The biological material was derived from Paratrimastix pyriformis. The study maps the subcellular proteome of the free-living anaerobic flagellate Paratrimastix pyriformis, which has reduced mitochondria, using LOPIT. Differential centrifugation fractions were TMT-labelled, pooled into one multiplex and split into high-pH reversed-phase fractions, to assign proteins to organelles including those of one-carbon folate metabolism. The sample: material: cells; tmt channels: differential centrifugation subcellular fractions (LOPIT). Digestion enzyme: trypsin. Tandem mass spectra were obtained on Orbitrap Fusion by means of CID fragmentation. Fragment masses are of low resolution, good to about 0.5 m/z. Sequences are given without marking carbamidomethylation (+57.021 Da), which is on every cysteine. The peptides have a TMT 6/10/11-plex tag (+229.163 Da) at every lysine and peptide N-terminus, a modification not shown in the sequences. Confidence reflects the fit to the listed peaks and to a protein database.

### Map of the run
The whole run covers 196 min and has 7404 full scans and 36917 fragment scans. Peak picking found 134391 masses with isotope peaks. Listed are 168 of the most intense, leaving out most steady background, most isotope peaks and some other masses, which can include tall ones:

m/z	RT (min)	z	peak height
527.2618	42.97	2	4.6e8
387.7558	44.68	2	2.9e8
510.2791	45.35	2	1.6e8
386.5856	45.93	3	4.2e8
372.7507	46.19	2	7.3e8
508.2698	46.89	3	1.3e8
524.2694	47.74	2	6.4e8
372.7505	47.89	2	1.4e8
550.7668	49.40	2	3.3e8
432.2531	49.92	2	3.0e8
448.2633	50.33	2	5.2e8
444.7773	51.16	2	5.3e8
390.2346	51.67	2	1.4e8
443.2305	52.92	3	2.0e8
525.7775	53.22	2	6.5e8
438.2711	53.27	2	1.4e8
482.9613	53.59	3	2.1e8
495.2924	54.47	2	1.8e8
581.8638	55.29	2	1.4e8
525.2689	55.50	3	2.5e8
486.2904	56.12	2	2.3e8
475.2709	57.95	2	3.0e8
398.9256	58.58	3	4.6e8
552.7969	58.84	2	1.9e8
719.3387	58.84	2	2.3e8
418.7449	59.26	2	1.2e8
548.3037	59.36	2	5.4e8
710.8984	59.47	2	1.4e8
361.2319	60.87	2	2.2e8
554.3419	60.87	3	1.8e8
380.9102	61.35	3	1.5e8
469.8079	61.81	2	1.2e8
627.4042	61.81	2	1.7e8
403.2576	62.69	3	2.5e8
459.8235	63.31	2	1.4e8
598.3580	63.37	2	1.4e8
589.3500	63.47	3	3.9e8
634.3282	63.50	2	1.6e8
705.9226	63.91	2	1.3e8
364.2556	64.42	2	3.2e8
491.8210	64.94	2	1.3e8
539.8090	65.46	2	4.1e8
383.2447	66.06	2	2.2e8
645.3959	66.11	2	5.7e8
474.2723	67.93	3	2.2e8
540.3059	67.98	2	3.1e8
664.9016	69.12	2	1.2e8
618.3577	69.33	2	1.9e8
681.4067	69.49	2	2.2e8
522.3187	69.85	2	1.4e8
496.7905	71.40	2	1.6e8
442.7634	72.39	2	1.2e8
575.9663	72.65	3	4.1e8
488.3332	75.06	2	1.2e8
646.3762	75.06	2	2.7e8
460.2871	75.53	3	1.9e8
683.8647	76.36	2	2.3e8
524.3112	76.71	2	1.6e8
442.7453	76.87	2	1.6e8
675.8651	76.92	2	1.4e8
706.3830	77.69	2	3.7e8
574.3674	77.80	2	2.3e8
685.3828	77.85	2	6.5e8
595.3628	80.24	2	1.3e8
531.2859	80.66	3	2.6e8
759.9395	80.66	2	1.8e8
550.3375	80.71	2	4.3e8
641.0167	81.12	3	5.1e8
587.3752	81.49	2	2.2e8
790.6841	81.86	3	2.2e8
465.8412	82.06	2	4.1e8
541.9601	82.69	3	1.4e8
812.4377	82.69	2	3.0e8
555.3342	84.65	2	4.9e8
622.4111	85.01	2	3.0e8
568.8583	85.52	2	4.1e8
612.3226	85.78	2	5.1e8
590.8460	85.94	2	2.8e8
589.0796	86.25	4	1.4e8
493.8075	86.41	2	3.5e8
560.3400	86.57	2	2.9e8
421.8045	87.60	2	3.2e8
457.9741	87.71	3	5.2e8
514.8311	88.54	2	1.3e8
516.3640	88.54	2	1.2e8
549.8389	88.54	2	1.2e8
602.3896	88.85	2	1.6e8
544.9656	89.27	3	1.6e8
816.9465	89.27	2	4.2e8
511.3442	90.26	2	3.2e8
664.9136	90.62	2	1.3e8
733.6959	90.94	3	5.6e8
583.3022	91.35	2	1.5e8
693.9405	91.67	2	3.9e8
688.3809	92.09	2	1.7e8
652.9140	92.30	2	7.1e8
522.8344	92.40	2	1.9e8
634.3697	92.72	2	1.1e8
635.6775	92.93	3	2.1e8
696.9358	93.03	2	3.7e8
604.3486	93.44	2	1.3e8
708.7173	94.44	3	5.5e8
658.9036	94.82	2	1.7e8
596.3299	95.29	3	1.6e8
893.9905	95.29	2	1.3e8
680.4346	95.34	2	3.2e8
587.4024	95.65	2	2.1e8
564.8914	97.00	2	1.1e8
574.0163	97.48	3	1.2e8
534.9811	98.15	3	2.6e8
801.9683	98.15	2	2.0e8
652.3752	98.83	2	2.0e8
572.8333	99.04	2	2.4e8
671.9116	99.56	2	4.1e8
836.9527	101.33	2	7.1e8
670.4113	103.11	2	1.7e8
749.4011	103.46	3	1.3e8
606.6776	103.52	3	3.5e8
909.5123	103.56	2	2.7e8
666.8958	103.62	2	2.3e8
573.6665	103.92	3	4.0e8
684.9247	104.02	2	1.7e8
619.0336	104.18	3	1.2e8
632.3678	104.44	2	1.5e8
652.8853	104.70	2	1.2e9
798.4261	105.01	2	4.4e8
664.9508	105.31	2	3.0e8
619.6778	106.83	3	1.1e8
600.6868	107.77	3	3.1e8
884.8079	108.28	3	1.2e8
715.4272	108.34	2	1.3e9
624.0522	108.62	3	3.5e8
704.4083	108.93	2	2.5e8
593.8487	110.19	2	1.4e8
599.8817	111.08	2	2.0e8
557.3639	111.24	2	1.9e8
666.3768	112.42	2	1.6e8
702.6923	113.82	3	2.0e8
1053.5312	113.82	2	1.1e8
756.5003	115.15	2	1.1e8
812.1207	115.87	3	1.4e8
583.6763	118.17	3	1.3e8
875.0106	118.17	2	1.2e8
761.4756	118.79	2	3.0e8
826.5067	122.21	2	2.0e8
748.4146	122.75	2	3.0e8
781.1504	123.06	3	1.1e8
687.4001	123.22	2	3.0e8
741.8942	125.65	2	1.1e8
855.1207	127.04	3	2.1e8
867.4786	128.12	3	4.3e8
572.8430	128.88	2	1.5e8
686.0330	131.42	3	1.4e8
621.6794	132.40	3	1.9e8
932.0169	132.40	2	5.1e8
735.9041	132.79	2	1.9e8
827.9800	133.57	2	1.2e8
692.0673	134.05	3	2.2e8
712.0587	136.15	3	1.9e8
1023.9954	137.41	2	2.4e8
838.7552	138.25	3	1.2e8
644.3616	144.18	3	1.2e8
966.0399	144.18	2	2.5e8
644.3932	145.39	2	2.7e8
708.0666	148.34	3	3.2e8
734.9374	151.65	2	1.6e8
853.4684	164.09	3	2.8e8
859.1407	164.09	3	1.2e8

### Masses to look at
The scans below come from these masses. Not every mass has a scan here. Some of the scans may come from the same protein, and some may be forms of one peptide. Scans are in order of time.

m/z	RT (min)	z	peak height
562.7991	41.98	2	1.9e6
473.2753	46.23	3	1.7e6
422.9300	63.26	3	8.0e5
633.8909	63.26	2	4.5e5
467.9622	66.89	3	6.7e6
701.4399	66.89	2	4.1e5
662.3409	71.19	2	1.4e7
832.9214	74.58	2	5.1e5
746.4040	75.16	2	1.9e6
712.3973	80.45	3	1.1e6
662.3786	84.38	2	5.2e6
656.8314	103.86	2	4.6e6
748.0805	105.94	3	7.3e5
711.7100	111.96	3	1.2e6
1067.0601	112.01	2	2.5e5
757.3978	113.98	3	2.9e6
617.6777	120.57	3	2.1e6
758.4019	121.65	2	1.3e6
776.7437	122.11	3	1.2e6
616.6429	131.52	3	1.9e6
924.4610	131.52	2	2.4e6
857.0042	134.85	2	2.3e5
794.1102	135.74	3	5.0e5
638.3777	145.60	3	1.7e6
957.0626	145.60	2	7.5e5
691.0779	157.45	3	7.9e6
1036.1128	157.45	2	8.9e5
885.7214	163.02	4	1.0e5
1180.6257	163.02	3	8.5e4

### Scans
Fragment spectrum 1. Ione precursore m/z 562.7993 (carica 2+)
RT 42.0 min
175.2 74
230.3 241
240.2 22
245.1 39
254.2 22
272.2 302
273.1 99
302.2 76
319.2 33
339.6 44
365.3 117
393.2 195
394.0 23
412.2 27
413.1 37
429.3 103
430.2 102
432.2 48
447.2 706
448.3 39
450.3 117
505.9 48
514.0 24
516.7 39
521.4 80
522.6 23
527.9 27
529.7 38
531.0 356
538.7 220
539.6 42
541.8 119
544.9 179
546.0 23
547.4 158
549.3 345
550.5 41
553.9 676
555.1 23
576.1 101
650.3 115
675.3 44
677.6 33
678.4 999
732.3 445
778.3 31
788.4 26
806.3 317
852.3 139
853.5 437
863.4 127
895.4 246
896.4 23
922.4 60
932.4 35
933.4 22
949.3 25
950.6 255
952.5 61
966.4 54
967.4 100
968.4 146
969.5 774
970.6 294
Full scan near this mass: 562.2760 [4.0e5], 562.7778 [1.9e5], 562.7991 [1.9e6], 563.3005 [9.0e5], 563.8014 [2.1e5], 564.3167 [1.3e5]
Annotated peaks: 175.2 y1 +R, 319.2 y3 +GS, 447.2 y4 +Q, 576.1 y5 +E, 675.3 y6 +V, 732.3 y7 +G, 393.2 b1 +Y, 450.3 b2 +G, 549.3 b3 +V, 678.4 b4 +E, 806.3 b5 +Q, 863.4 b6 +G, 245.1 y2-NH3, 429.3 y4-H2O, 432.2 b2-H2O, 788.4 b5-H2O, 932.4 b7-H2O, 365.3 a1, 521.4 a3, 650.3 a4, 922.4 a7, 553.9 precursor-H2O++, 394.0 b1 iso1, 448.3 y4 iso1
Best hit: YGVEQGSR
Reliability: 0.99
Protein: Serine/threonine-protein phosphatase PP1 isozyme 9 (PAPYR_125, A0ABQ8UUX6)

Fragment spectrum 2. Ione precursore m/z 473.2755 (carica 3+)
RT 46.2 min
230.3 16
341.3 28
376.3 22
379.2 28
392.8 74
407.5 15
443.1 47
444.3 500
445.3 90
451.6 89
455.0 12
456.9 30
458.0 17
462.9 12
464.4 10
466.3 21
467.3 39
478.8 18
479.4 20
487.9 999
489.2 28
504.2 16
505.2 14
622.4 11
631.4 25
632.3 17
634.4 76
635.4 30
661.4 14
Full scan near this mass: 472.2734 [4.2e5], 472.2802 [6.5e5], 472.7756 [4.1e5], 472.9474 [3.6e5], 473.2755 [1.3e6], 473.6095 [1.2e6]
Annotated peaks: 466.3 y4, 634.4 y6 +PA, 487.9 y9++ +PSR, 444.3 b2 +VD, 392.8 b5++ +PSR, 445.3 b2 iso1, 635.4 y6 iso1
Best hit: VDPSRPAPPPR
Reliability: 0.90
Protein: Serine/threonine-protein phosphatase PP1 isozyme 9 (PAPYR_125, A0ABQ8UUX6)

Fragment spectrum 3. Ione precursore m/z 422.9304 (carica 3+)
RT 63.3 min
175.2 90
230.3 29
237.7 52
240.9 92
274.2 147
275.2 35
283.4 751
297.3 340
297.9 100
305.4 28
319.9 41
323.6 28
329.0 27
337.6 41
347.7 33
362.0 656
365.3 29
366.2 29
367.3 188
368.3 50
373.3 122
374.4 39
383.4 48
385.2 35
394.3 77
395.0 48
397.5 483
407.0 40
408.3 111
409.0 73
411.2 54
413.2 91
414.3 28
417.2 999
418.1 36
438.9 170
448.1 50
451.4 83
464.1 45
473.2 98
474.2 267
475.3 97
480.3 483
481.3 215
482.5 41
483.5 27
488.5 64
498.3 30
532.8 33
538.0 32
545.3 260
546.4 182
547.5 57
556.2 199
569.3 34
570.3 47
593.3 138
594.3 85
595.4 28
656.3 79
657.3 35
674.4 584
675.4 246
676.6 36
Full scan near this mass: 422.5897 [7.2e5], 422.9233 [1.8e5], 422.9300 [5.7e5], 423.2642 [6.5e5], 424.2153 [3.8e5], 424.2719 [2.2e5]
Annotated peaks: 175.2 y1 +R, 274.2 y2 +V, 373.3 y3 +V, 474.2 y4 +T, 237.7 y4++, 545.3 y5 +A, 674.4 y6 +E, 394.3 y7++ +I, 367.3 b1 +H, 480.3 b2 +L, 240.9 b2++, 593.3 b3 +I, 297.3 b3++, 362.0 b4++ +E, 397.5 b5++ +A, 438.9 b6-H2O++, 417.2 precursor-H2O+++, 368.3 b1 iso1, 374.4 y3 iso1, 475.3 y4 iso1, 675.4 y6 iso1
Best hit: HLIEATVVR
Reliability: 0.99
Protein: Eukaryotic translation initiation factor 3 subunit E (PAPYR_4895, A0ABQ8UM88)

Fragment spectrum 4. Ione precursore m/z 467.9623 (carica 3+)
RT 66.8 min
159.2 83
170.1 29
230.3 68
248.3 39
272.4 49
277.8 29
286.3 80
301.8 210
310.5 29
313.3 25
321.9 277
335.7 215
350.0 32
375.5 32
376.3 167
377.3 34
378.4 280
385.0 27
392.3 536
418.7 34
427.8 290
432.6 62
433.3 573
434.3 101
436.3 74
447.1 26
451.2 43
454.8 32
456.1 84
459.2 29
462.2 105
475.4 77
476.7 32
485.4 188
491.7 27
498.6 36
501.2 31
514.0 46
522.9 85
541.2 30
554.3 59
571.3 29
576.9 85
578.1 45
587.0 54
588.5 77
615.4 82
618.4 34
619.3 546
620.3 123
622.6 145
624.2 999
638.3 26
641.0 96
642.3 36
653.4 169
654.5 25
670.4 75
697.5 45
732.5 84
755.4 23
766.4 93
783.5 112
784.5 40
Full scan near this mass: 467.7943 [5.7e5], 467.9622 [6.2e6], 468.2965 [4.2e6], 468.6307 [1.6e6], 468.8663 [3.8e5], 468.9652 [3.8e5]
Annotated peaks: 376.3 y1 +K, 433.3 y2 +G, 619.3 y3 +W, 732.5 y4 +L, 571.3 b3 +RGQ, 286.3 b3++, 670.4 b4 +V, 335.7 b4++, 783.5 b5 +L, 392.3 b5++, 485.4 b6++ +W, 514.0 b7++ +G, 554.3 b3-NH3, 653.4 b4-NH3, 462.2 precursor-H2O+++, 159.2 immonium W, 377.3 y1 iso1, 434.3 y2 iso1, 620.3 y3 iso1, 654.5 b4-NH3 iso1, 784.5 b5 iso1
Best hit: RGQVLWGK
Reliability: 0.99
Protein: Eukaryotic translation initiation factor 3 subunit E (PAPYR_4895, A0ABQ8UM88)

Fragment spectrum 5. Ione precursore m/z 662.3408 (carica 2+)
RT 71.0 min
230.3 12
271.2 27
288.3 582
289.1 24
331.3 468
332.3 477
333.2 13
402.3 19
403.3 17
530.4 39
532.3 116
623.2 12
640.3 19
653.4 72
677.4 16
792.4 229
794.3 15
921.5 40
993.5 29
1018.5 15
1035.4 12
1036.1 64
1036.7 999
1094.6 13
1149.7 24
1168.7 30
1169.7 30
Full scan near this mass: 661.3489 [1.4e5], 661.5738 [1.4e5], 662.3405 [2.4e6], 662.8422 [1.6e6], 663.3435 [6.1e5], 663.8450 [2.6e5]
Annotated peaks: 288.3 y2 +IR, 403.3 y3 +D, 532.3 y4 +E, 993.5 y8, 331.3 b1 +T, 402.3 b2 +A, 530.4 b3 +Q, 677.4 b4 +F, 792.4 b5 +D, 921.5 b6 +E, 1036.7 b7 +D, 1149.7 b8 +I, 271.2 y2-NH3, 1018.5 b7-H2O, 653.4 precursor-H2O++
Best hit: TAQFDEDIR
Reliability: 0.99
Protein: Eukaryotic translation initiation factor 3 subunit E (PAPYR_4895, A0ABQ8UM88)

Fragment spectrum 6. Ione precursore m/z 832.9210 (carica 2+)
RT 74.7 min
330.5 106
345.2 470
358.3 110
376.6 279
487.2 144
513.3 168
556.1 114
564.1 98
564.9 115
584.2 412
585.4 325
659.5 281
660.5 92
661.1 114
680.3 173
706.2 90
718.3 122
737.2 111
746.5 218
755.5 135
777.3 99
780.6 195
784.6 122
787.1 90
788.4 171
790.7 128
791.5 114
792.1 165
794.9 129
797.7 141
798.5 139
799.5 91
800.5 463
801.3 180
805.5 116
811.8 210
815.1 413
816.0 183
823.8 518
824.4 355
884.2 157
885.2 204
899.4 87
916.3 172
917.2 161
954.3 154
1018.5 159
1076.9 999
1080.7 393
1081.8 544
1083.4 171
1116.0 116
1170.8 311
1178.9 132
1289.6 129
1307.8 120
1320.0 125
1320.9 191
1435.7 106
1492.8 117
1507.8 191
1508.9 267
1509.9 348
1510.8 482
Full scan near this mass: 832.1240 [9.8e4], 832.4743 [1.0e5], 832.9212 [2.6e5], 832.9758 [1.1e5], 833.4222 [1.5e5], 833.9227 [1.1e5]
Annotated peaks: 798.5 y5, 1018.5 y7 +GY, 1307.8 y9 +EC, 358.3 b1 +Q, 487.2 b2 +E, 954.3 b6, 1289.6 b9 +FTS, 1083.4 b7-H2O, 823.8 precursor-H2O++, 799.5 y5 iso1
Best hit: QECGYSFTSK
Reliability: 0.85
Other contenders: other [0.15]
Protein: Eukaryotic translation initiation factor 3 subunit E (PAPYR_4895, A0ABQ8UM88)

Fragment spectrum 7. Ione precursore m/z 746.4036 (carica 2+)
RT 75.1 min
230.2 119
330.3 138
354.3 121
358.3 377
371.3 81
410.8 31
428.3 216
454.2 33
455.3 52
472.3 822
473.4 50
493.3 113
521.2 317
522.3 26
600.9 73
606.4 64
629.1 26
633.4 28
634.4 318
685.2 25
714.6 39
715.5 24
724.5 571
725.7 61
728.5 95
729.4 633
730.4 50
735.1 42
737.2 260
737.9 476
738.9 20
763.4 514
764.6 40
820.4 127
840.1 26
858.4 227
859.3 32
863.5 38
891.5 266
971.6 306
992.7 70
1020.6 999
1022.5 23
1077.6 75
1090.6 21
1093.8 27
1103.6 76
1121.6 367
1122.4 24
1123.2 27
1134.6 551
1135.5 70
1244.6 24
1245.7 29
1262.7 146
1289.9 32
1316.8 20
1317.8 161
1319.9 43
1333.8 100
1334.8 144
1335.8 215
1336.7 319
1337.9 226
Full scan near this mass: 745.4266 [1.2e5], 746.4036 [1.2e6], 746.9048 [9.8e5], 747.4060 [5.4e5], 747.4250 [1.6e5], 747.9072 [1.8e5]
Annotated peaks: 371.3 y3 +PVR, 472.3 y4 +T, 729.4 y7 +GAE, 858.4 y8 +E, 971.6 y9 +L, 1134.6 y10 +Y, 358.3 b1 +Q, 521.2 b2 +Y, 634.4 b3 +L, 763.4 b4 +E, 820.4 b5 +G, 891.5 b6 +A, 1020.6 b7 +E, 1121.6 b8 +T, 1317.8 b10 +PV, 354.3 y3-NH3, 454.2 y4-H2O, 455.3 y4-NH3, 1103.6 b8-H2O, 330.3 a1, 493.3 a2, 606.4 a3, 863.5 a6, 737.9 precursor-H2O++, 473.4 y4 iso1, 522.3 b2 iso1, 730.4 y7 iso1, 764.6 b4 iso1, 859.3 y8 iso1, 1135.5 y10 iso1
Best hit: QYLEGAETPVR
Reliability: 0.99
Protein: Eukaryotic translation initiation factor 3 subunit E (PAPYR_4895, A0ABQ8UM88)

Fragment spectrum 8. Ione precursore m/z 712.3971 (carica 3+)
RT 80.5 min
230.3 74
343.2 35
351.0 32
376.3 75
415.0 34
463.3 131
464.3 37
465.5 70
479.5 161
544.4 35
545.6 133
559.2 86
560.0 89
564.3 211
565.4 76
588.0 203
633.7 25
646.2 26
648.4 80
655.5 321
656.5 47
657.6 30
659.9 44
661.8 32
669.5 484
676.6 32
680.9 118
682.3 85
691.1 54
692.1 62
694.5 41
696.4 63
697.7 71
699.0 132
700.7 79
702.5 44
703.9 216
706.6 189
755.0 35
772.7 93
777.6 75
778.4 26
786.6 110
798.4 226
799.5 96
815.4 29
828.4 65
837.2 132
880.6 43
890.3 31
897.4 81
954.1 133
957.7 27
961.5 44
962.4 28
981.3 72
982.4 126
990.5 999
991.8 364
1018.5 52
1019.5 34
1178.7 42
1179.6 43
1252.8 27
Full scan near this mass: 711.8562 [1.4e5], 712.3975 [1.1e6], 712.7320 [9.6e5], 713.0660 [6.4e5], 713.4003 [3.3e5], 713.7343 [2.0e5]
Relative to scan 6, the neutral mass is about 470.34 Da heavier. The peaks in common include that scan's y5 and y7. Shifted by that mass: scan 6's b2 to 957.7 (b4 here).
Annotated peaks: 376.3 y1 +K, 463.3 y2 +S, 564.3 y3 +T, 798.4 y5 +SF, 961.5 y6 +Y, 1018.5 y7 +G, 1178.7 y8 +C, 897.4 y11++ +KQE, 343.2 b1 +L, 700.7 b2 +K, 415.0 b3++ +Q, 957.7 b4 +E, 479.5 b4++, 559.2 b5++ +C, 588.0 b6++ +G, 669.5 b7++ +Y, 786.6 b9++ +SF, 837.2 b10++ +T, 880.6 b11++ +S, 703.9 b8-H2O++, 706.6 precursor-H2O+++, 464.3 y2 iso1, 565.4 y3 iso1, 799.5 y5 iso1, 962.4 y6 iso1, 1019.5 y7 iso1
Best hit: LKQECGYSFTSK
Reliability: 0.99
Protein: Eukaryotic translation initiation factor 3 subunit E (PAPYR_4895, A0ABQ8UM88)

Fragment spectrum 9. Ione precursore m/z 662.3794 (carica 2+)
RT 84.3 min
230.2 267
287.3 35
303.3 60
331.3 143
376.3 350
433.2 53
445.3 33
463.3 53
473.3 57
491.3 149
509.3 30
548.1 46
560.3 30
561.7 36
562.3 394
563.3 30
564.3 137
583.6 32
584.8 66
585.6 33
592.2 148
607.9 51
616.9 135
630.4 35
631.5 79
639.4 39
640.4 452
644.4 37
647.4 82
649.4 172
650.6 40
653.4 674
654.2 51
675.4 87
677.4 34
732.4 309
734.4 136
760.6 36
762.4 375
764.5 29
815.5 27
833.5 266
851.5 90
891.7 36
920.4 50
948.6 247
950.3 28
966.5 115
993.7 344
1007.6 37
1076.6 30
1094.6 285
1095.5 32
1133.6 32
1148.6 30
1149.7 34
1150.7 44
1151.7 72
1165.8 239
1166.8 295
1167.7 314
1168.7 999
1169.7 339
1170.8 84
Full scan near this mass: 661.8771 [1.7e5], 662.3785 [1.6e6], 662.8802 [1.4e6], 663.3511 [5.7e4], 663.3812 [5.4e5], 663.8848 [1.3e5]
Annotated peaks: 376.3 y1 +K, 562.3 y2 +W, 675.4 y3 +L, 732.4 y4 +G, 833.5 y5 +T, 993.7 y6 +C, 331.3 b1 +T, 491.3 b2 +C, 592.2 b3 +T, 649.4 b4 +G, 762.4 b5 +L, 948.6 b6 +W, 815.5 y5-H2O, 473.3 b2-H2O, 631.5 b4-H2O, 303.3 a1, 463.3 a2, 564.3 a3, 734.4 a5, 653.4 precursor-H2O++, 563.3 y2 iso1
Best hit: TCTGLWK
Reliability: 0.99
Protein: Serine/threonine-protein phosphatase PP1 isozyme 9 (PAPYR_125, A0ABQ8UUX6)

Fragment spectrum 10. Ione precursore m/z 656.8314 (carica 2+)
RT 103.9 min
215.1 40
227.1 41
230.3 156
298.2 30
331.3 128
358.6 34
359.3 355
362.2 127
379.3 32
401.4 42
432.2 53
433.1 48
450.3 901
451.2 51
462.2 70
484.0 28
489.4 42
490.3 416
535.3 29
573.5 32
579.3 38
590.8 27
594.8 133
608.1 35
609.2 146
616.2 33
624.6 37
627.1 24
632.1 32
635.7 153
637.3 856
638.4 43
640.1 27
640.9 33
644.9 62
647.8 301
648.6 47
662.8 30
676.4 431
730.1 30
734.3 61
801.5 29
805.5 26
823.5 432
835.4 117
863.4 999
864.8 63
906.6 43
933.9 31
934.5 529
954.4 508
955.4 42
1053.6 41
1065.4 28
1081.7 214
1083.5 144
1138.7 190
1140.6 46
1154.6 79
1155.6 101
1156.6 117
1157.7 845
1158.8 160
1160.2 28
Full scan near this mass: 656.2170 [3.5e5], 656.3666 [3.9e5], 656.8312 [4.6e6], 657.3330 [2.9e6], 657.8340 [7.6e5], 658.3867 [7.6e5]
Annotated peaks: 379.3 y3 +FGR, 450.3 y4 +A, 579.3 y5 +E, 676.4 y6 +P, 823.5 y7 +F, 954.4 y8 +M, 359.3 b1 +E, 490.3 b2 +M, 637.3 b3 +F, 734.3 b4 +P, 863.4 b5 +E, 934.5 b6 +A, 1081.7 b7 +F, 1138.7 b8 +G, 215.1 y2-NH3, 362.2 y3-NH3, 805.5 y7-H2O, 331.3 a1, 462.2 a2, 609.2 a3, 835.4 a5, 1053.6 a7, 647.8 precursor-H2O++, 451.2 y4 iso1, 638.4 b3 iso1, 955.4 y8 iso1
Best hit: EMFPEAFGR
Reliability: 0.99
Protein: Serine/threonine-protein phosphatase PP1 isozyme 9 (PAPYR_125, A0ABQ8UUX6)

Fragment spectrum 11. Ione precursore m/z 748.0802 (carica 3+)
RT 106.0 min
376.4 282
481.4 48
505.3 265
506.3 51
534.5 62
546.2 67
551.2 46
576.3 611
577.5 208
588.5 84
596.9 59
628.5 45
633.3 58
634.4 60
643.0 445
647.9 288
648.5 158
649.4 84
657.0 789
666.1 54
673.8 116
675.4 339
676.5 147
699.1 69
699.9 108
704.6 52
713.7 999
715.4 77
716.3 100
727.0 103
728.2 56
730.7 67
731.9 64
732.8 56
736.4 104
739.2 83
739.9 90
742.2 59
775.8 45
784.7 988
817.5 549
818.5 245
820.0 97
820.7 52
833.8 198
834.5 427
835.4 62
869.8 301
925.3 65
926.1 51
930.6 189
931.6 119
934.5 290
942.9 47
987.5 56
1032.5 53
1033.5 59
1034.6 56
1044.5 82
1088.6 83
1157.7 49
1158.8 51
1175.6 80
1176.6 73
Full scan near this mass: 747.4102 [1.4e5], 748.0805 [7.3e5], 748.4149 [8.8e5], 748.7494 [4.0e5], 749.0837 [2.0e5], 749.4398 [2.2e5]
Annotated peaks: 376.4 y1 +K, 505.3 y2 +E, 576.3 y3 +A, 675.4 y4 +V, 817.5 y6 +AA, 930.6 y7 +L, 534.5 y8++ +H, 628.5 y10++ +TS, 987.5 b6, 1088.6 b7 +T, 1175.6 b8 +S, 588.5 b8++, 657.0 b9++ +H, 713.7 b10++ +L, 784.7 b12++ +AA, 833.8 b13++ +V, 869.8 b14++ +A, 1157.7 b8-H2O, 647.9 b9-H2O++, 739.9 b11-H2O++, 506.3 y2 iso1, 577.5 y3 iso1, 676.5 y4 iso1, 818.5 y6 iso1, 931.6 y7 iso1, 1176.6 b8 iso1
Best hit: ELQNCITSHLAAVAEK
Reliability: 0.99
Protein: Eukaryotic translation initiation factor 3 subunit E (PAPYR_4895, A0ABQ8UM88)

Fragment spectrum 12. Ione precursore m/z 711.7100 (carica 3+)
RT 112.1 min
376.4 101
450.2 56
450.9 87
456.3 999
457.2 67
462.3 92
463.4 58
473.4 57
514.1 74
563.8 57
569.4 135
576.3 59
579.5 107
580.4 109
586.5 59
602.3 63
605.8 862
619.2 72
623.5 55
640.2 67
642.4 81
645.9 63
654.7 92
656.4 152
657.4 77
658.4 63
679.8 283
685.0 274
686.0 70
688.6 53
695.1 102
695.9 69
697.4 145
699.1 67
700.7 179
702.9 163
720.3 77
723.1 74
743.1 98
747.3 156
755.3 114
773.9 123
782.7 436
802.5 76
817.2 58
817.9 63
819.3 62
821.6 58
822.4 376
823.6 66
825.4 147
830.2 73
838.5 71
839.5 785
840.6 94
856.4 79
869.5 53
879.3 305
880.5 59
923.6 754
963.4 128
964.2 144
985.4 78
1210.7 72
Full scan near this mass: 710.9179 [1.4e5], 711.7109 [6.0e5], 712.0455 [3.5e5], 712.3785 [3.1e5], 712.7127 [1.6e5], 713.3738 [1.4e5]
Annotated peaks: 456.3 y4, 569.4 y5 +I, 697.4 y7 +GA, 825.4 y8 +Q, 1210.7 y11 +PQC, 605.8 y11++, 656.4 y12++ +T, 576.3 b3 +MNT, 822.4 b5 +FV, 923.6 b6 +T, 462.3 b6++, 654.7 b9++ +PQC, 747.3 b11++ +QG, 782.7 b12++ +A, 839.5 b13++ +I, 623.5 y6-NH3, 645.9 b9-H2O++, 773.9 b12-H2O++, 823.6 b5 iso1
Best hit: MNTFVTPQCQGAIPIAR
Reliability: 0.99
Protein: Serine/threonine-protein phosphatase PP1 isozyme 9 (PAPYR_125, A0ABQ8UUX6)

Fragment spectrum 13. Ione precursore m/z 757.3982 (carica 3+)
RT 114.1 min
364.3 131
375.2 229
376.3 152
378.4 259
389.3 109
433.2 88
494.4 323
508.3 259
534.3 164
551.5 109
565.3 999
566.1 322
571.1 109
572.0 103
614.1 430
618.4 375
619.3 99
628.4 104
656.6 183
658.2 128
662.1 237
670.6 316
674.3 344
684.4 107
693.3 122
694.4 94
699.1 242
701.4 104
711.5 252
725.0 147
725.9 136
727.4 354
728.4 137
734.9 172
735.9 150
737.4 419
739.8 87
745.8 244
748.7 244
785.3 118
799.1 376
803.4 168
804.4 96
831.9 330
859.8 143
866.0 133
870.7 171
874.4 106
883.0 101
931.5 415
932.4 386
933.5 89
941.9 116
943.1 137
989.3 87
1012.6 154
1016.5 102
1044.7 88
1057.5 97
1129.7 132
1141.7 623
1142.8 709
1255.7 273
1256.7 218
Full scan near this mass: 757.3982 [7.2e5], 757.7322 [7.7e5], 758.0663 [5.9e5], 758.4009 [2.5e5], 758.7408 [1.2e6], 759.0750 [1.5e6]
Annotated peaks: 389.3 y3 +LTR, 674.3 y6 +GLD, 803.4 y7 +E, 874.4 y8 +A, 931.5 y9 +G, 1044.7 y10 +L, 1141.7 y11 +P, 1255.7 y12 +N, 628.4 y12++, 618.4 b3 +TWT, 378.4 b4++ +H, 508.3 b6++ +PY, 1129.7 b7 +N, 565.3 b7++, 614.1 b8++ +P, 670.6 b9++ +L, 699.1 b10++ +G, 799.1 b12++ +AE, 737.4 b4-H2O, 619.3 b3 iso1, 804.4 y7 iso1, 1256.7 y12 iso1
Best hit: TWTHPYNPLGAEGLDLTR
Reliability: 0.99
Protein: Serine/threonine-protein phosphatase PP1 isozyme 9 (PAPYR_125, A0ABQ8UUX6)

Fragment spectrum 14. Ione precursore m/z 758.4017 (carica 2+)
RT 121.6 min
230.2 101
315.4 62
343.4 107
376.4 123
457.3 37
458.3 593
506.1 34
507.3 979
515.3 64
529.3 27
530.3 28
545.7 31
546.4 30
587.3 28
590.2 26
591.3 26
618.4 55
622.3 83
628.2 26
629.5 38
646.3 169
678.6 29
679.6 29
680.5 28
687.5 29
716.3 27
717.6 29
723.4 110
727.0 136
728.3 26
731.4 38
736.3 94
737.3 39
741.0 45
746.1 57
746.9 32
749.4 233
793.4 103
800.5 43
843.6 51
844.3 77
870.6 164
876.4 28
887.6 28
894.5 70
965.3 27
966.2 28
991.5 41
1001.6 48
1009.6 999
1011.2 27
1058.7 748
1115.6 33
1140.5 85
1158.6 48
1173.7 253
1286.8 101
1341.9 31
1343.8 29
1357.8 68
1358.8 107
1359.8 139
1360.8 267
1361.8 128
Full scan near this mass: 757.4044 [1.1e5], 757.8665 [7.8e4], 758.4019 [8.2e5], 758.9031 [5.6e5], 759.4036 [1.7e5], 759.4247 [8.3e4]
Annotated peaks: 376.4 y1 +K, 507.3 y2 +M, 622.3 y3 +D, 723.4 y4 +T, 870.6 y5 +F, 1001.6 y6 +M, 1058.7 y7 +G, 1173.7 y8 +D, 587.3 y8++, 343.4 b1 +L, 458.3 b2 +D, 515.3 b3 +G, 646.3 b4 +M, 793.4 b5 +F, 894.5 b6 +T, 1009.6 b7 +D, 1140.5 b8 +M, 876.4 b6-H2O, 991.5 b7-H2O, 315.4 a1, 618.4 a4, 749.4 precursor-H2O++
Best hit: LDGMFTDMK
Reliability: 0.99
Protein: Eukaryotic translation initiation factor 3 subunit E (PAPYR_4895, A0ABQ8UM88)

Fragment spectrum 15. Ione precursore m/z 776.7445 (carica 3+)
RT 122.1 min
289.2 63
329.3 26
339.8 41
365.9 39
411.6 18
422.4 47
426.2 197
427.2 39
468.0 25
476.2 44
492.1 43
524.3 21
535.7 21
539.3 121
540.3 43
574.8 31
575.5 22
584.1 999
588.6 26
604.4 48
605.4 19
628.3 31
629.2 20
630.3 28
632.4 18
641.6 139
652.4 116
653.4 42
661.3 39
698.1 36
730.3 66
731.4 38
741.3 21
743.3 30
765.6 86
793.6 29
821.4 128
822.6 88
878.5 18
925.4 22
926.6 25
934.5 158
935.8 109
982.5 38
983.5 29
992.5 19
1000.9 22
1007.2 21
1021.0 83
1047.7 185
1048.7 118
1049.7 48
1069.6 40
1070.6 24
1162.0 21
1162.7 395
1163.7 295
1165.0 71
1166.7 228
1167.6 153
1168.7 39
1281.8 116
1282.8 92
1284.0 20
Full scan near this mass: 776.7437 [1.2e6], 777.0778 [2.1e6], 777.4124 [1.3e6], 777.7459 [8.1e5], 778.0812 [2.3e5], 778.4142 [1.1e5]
Annotated peaks: 289.2 y3 +GGR, 426.2 y4 +H, 539.3 y5 +I, 652.4 y6 +L, 765.6 y7 +I, 982.5 y9 +GC, 492.1 y9++, 1069.6 y10 +S, 1166.7 y11 +P, 584.1 y11++, 1281.8 y12 +D, 641.6 y12++, 698.1 y13++ +I, 329.3 b1 +V, 476.2 b2 +F, 604.4 b3 +Q, 661.3 b4 +G, 821.4 b5 +C, 934.5 b6 +L, 1047.7 b7 +I, 1162.7 b8 +D, 1021.0 b16++, 427.2 y4 iso1, 540.3 y5 iso1, 605.4 b3 iso1, 653.4 y6 iso1, 983.5 y9 iso1, 1048.7 b7 iso1, 1070.6 y10 iso1, 1163.7 b8 iso1, 1167.6 y11 iso1, 1282.8 y12 iso1
Best hit: VFQGCLIDPSGCILIHGGR
Reliability: 0.99
Protein: Serine/threonine-protein phosphatase PP1 isozyme 9 (PAPYR_125, A0ABQ8UUX6)

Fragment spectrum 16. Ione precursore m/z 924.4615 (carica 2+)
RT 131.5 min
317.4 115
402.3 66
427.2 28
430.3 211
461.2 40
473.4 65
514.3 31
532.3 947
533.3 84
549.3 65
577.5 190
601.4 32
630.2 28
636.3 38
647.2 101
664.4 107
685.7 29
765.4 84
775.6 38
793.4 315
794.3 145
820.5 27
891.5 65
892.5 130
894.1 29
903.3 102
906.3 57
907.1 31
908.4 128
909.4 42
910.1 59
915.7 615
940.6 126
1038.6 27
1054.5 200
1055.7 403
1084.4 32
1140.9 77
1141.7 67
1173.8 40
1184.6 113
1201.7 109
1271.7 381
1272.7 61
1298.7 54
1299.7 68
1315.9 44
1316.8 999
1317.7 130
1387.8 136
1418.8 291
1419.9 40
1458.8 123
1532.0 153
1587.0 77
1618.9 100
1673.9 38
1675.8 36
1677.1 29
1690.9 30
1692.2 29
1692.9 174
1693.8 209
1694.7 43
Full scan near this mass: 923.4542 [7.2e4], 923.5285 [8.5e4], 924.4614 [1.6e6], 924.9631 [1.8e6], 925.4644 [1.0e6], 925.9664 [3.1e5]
Annotated peaks: 461.2 y4, 532.3 y5 +A, 647.2 y6 +D, 908.4 y8 +NF, 1055.7 y9 +F, 1184.6 y10 +E, 1271.7 y11 +S, 1418.8 y12 +F, 1532.0 y13 +L, 317.4 b1 +S, 430.3 b2 +L, 577.5 b3 +F, 664.4 b4 +S, 793.4 b5 +E, 940.6 b6 +F, 1054.5 b7 +N, 1201.7 b8 +F, 1316.8 b9 +D, 1387.8 b10 +A, 1458.8 b11 +A, 1587.0 b12 +Q, 1673.9 b13 +S, 514.3 y5-H2O, 891.5 y8-NH3, 1038.6 y9-NH3, 775.6 b5-H2O, 1298.7 b9-H2O, 1299.7 b9-NH3, 402.3 a2, 549.3 a3, 765.4 a5, 1173.8 a8, 915.7 precursor-H2O++, 533.3 y5 iso1, 909.4 y8 iso1, 1272.7 y11 iso1, 1317.7 b9 iso1, 1419.9 y12 iso1
Best hit: SLFSEFNFDAAQSR
Reliability: 0.99
Protein: Eukaryotic translation initiation factor 3 subunit E (PAPYR_4895, A0ABQ8UM88)

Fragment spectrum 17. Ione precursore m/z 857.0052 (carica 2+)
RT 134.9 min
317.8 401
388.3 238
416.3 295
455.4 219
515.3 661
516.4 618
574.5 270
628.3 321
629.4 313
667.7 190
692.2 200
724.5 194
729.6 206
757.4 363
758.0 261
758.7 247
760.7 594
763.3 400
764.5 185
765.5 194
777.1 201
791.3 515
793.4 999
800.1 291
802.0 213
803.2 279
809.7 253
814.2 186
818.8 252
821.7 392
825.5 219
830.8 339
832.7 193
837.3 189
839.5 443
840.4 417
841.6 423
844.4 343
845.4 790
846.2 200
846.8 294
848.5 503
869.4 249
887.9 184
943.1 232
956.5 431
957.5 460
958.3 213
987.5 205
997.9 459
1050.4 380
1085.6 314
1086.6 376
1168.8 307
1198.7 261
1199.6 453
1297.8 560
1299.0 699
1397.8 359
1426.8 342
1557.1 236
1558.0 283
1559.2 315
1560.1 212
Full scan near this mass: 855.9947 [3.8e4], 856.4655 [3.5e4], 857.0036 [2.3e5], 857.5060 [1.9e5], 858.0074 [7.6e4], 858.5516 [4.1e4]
Annotated peaks: 869.4 y7, 956.5 y8 +S, 1085.6 y9 +E, 1198.7 y10 +I, 1297.8 y11 +V, 416.3 b2 +SV, 515.3 b3 +V, 628.3 b4 +I, 757.4 b5 +E, 844.4 b6 +S, 388.3 a2
Best hit: SVVIESPLLEELR
Reliability: 0.60
Other contenders: other [0.40]
Protein: Uncharacterized protein (PAPYR_7016, A0ABQ8UFJ3), if the peptide is right

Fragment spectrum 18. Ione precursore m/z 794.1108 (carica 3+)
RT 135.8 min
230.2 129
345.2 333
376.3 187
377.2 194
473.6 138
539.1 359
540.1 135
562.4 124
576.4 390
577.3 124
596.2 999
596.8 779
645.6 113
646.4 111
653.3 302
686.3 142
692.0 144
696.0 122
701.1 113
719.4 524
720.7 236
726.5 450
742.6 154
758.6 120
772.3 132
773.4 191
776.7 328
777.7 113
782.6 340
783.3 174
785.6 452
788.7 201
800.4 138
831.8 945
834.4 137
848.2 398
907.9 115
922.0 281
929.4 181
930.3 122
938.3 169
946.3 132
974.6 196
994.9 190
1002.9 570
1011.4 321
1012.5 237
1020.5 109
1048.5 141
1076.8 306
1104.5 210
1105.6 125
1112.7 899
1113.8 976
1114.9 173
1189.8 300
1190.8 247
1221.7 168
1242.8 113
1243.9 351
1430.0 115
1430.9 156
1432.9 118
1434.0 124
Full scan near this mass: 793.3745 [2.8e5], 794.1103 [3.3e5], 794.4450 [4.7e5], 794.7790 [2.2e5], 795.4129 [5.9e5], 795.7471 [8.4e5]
Annotated peaks: 376.3 y1 +K, 686.3 y3 +FY, 800.4 y4 +N, 929.4 y5 +E, 1189.8 y7 +IF, 831.8 y9++ +KD, 946.3 y11++ +ND, 1002.9 y12++ +L, 377.2 b1 +F, 719.4 b4 +LND, 596.2 b6++ +KD, 726.5 b8++ +IF, 848.2 b10++ +EN, 922.0 b11++ +F, 1434.0 b8-H2O, 576.4 a3, 539.1 y6++ or b5++, 653.3 b7++ or y8++, 1076.8 b5 or y6, 930.3 y5 iso1, 1190.8 y7 iso1
Best hit: FLNDKDIFENFYK
Reliability: 0.99
Protein: Eukaryotic translation initiation factor 3 subunit E (PAPYR_4895, A0ABQ8UM88)

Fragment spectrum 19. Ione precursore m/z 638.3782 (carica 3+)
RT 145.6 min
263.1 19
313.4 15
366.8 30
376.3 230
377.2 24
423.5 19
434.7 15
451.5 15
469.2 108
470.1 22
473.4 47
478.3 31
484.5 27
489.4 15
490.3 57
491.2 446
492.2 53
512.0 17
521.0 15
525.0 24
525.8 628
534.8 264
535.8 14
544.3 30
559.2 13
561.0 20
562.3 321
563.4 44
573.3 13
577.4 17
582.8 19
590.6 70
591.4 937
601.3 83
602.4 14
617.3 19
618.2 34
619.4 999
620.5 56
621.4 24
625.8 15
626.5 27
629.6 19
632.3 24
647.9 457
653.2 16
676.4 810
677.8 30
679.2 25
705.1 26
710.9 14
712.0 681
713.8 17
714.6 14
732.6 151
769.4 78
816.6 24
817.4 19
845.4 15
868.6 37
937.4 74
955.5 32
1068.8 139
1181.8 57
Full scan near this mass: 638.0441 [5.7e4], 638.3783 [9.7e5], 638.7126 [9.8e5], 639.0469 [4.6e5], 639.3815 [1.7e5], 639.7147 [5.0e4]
Annotated peaks: 376.3 y1 +K, 491.2 y2 +D, 562.3 y3 +A, 619.4 y4 +G, 732.6 y5 +L, 366.8 y5++, 490.3 b2 +FL, 868.6 b5 +SQY, 955.5 b6 +S, 478.3 b6++, 1068.8 b7 +L, 534.8 b7++, 1181.8 b8 +L, 591.4 b8++, 647.9 b9++ +L, 676.4 b10++ +G, 712.0 b11++ +A, 544.3 y3-H2O, 601.3 y4-H2O, 937.4 b6-H2O, 469.2 b6-H2O++, 525.8 b7-H2O++, 492.2 y2 iso1, 563.4 y3 iso1, 602.4 y4-H2O iso1, 620.5 y4 iso1
Best hit: FLSQYSLLLGADK
Reliability: 0.99
Protein: Eukaryotic translation initiation factor 3 subunit E (PAPYR_4895, A0ABQ8UM88)

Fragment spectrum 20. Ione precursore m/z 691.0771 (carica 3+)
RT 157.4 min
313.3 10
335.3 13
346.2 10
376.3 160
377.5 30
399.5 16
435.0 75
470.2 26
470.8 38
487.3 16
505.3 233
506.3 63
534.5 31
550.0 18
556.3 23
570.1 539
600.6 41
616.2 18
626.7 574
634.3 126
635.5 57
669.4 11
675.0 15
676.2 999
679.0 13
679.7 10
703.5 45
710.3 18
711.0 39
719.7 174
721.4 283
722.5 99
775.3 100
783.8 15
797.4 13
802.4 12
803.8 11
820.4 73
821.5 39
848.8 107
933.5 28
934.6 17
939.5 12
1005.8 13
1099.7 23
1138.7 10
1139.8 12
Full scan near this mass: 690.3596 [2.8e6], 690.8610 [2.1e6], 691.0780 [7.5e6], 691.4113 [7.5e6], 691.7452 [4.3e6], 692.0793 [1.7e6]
Annotated peaks: 376.3 y1 +K, 505.3 y2 +E, 634.3 y3 +E, 721.4 y4 +S, 820.4 y5 +V, 933.5 y6 +L, 556.3 b4, 470.2 b8++, 534.5 b9++ +Q, 570.1 b10++ +A, 626.7 b11++ +L, 676.2 b12++ +V, 719.7 b13++ +S, 848.8 b15++ +EE, 703.5 y4-H2O, 775.3 b14-H2O++ or b14-NH3++, 377.5 y1 iso1, 506.3 y2 iso1, 722.5 y4 iso1, 821.5 y5 iso1, 934.6 y6 iso1
Best hit: LAAALQAAQALVSEEK
Reliability: 0.99
Protein: Eukaryotic translation initiation factor 3 subunit E (PAPYR_4895, A0ABQ8UM88)

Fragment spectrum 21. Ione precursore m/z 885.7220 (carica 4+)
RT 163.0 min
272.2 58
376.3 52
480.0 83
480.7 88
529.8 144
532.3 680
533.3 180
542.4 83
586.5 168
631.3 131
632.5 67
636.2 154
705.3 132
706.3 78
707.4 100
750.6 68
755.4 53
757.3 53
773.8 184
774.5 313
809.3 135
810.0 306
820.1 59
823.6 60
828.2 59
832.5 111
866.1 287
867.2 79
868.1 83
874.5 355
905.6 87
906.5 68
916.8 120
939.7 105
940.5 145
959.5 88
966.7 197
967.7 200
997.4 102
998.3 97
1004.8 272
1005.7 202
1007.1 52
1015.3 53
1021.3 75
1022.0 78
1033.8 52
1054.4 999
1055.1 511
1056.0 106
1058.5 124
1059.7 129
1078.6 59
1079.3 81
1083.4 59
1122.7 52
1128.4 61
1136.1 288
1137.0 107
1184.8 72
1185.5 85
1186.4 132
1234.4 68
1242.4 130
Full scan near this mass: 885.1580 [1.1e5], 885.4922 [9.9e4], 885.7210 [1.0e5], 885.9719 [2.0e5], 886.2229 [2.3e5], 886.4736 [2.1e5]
Annotated peaks: 773.8 y11++, 866.1 y13++ +LA, 939.7 y14++ +F, 1021.3 y15++ +Y, 1078.6 y16++ +D, 1185.5 y18++ +VN, 828.2 y19+++ +L, 542.4 b3 +LAQ, 959.5 b6 +CQE, 1058.5 b7 +V, 905.6 b13++, 997.4 b15++ +LA
Best hit: LAQCQEVLVNDYFLAPLKDEFLENGR
Reliability: 0.90
Protein: Eukaryotic translation initiation factor 3 subunit E (PAPYR_4895, A0ABQ8UM88)

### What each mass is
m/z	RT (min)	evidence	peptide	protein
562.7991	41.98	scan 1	YGVEQGSR	Serine/threonine-protein phosphatase PP1 isozyme 9 (A0ABQ8UUX6)
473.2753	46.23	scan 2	VDPSRPAPPPR	Serine/threonine-protein phosphatase PP1 isozyme 9 (A0ABQ8UUX6)
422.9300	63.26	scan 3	HLIEATVVR	Eukaryotic translation initiation factor 3 subunit E (A0ABQ8UM88)
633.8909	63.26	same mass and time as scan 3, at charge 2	HLIEATVVR	Eukaryotic translation initiation factor 3 subunit E (A0ABQ8UM88)
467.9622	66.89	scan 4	RGQVLWGK	Eukaryotic translation initiation factor 3 subunit E (A0ABQ8UM88)
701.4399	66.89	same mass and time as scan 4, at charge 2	RGQVLWGK	Eukaryotic translation initiation factor 3 subunit E (A0ABQ8UM88)
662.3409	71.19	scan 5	TAQFDEDIR	Eukaryotic translation initiation factor 3 subunit E (A0ABQ8UM88)
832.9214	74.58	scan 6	QECGYSFTSK	Eukaryotic translation initiation factor 3 subunit E (A0ABQ8UM88)
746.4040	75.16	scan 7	QYLEGAETPVR	Eukaryotic translation initiation factor 3 subunit E (A0ABQ8UM88)
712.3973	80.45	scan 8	LKQECGYSFTSK	Eukaryotic translation initiation factor 3 subunit E (A0ABQ8UM88)
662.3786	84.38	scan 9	TCTGLWK	Serine/threonine-protein phosphatase PP1 isozyme 9 (A0ABQ8UUX6)
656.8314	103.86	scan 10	EMFPEAFGR	Serine/threonine-protein phosphatase PP1 isozyme 9 (A0ABQ8UUX6)
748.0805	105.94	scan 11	ELQNCITSHLAAVAEK	Eukaryotic translation initiation factor 3 subunit E (A0ABQ8UM88)
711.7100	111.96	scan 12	MNTFVTPQCQGAIPIAR	Serine/threonine-protein phosphatase PP1 isozyme 9 (A0ABQ8UUX6)
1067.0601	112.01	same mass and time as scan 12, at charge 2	MNTFVTPQCQGAIPIAR	Serine/threonine-protein phosphatase PP1 isozyme 9 (A0ABQ8UUX6)
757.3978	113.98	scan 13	TWTHPYNPLGAEGLDLTR	Serine/threonine-protein phosphatase PP1 isozyme 9 (A0ABQ8UUX6)
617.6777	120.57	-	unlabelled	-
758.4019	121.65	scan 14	LDGMFTDMK	Eukaryotic translation initiation factor 3 subunit E (A0ABQ8UM88)
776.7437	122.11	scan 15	VFQGCLIDPSGCILIHGGR	Serine/threonine-protein phosphatase PP1 isozyme 9 (A0ABQ8UUX6)
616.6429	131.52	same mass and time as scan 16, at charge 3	SLFSEFNFDAAQSR	Eukaryotic translation initiation factor 3 subunit E (A0ABQ8UM88)
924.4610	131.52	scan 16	SLFSEFNFDAAQSR	Eukaryotic translation initiation factor 3 subunit E (A0ABQ8UM88)
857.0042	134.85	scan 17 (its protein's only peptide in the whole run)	SVVIESPLLEELR (uncertain)	Uncharacterized protein (A0ABQ8UFJ3), if the peptide is right (rests on one peptide)
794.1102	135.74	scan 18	FLNDKDIFENFYK	Eukaryotic translation initiation factor 3 subunit E (A0ABQ8UM88)
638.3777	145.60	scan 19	FLSQYSLLLGADK	Eukaryotic translation initiation factor 3 subunit E (A0ABQ8UM88)
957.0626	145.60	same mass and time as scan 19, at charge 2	FLSQYSLLLGADK	Eukaryotic translation initiation factor 3 subunit E (A0ABQ8UM88)
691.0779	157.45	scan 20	LAAALQAAQALVSEEK	Eukaryotic translation initiation factor 3 subunit E (A0ABQ8UM88)
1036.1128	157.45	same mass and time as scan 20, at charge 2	LAAALQAAQALVSEEK	Eukaryotic translation initiation factor 3 subunit E (A0ABQ8UM88)
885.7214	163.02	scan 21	LAQCQEVLVNDYFLAPLKDEFLENGR	Eukaryotic translation initiation factor 3 subunit E (A0ABQ8UM88)
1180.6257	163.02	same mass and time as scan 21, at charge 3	LAQCQEVLVNDYFLAPLKDEFLENGR	Eukaryotic translation initiation factor 3 subunit E (A0ABQ8UM88)

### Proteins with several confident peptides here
- Scans 1, 2, 9, 10, 12, 13 and 15: 7 peptides of Serine/threonine-protein phosphatase PP1 isozyme 9 (PAPYR_125, A0ABQ8UUX6). These scans cover residues 77-94, 149-165, 207-236, 345-351, 428-436 and 577-584 of its 875 residues.
- Scans 3, 4, 5, 6, 7, 8, 11, 14, 16, 18, 19, 20 and 21: 13 peptides of Eukaryotic translation initiation factor 3 subunit E (PAPYR_4895, A0ABQ8UM88). These scans cover residues 82-90, 150-162, 179-202, 329-368, 569-584, 916-928, 953-973, 984-994 and 1168-1176 of its 1235 residues.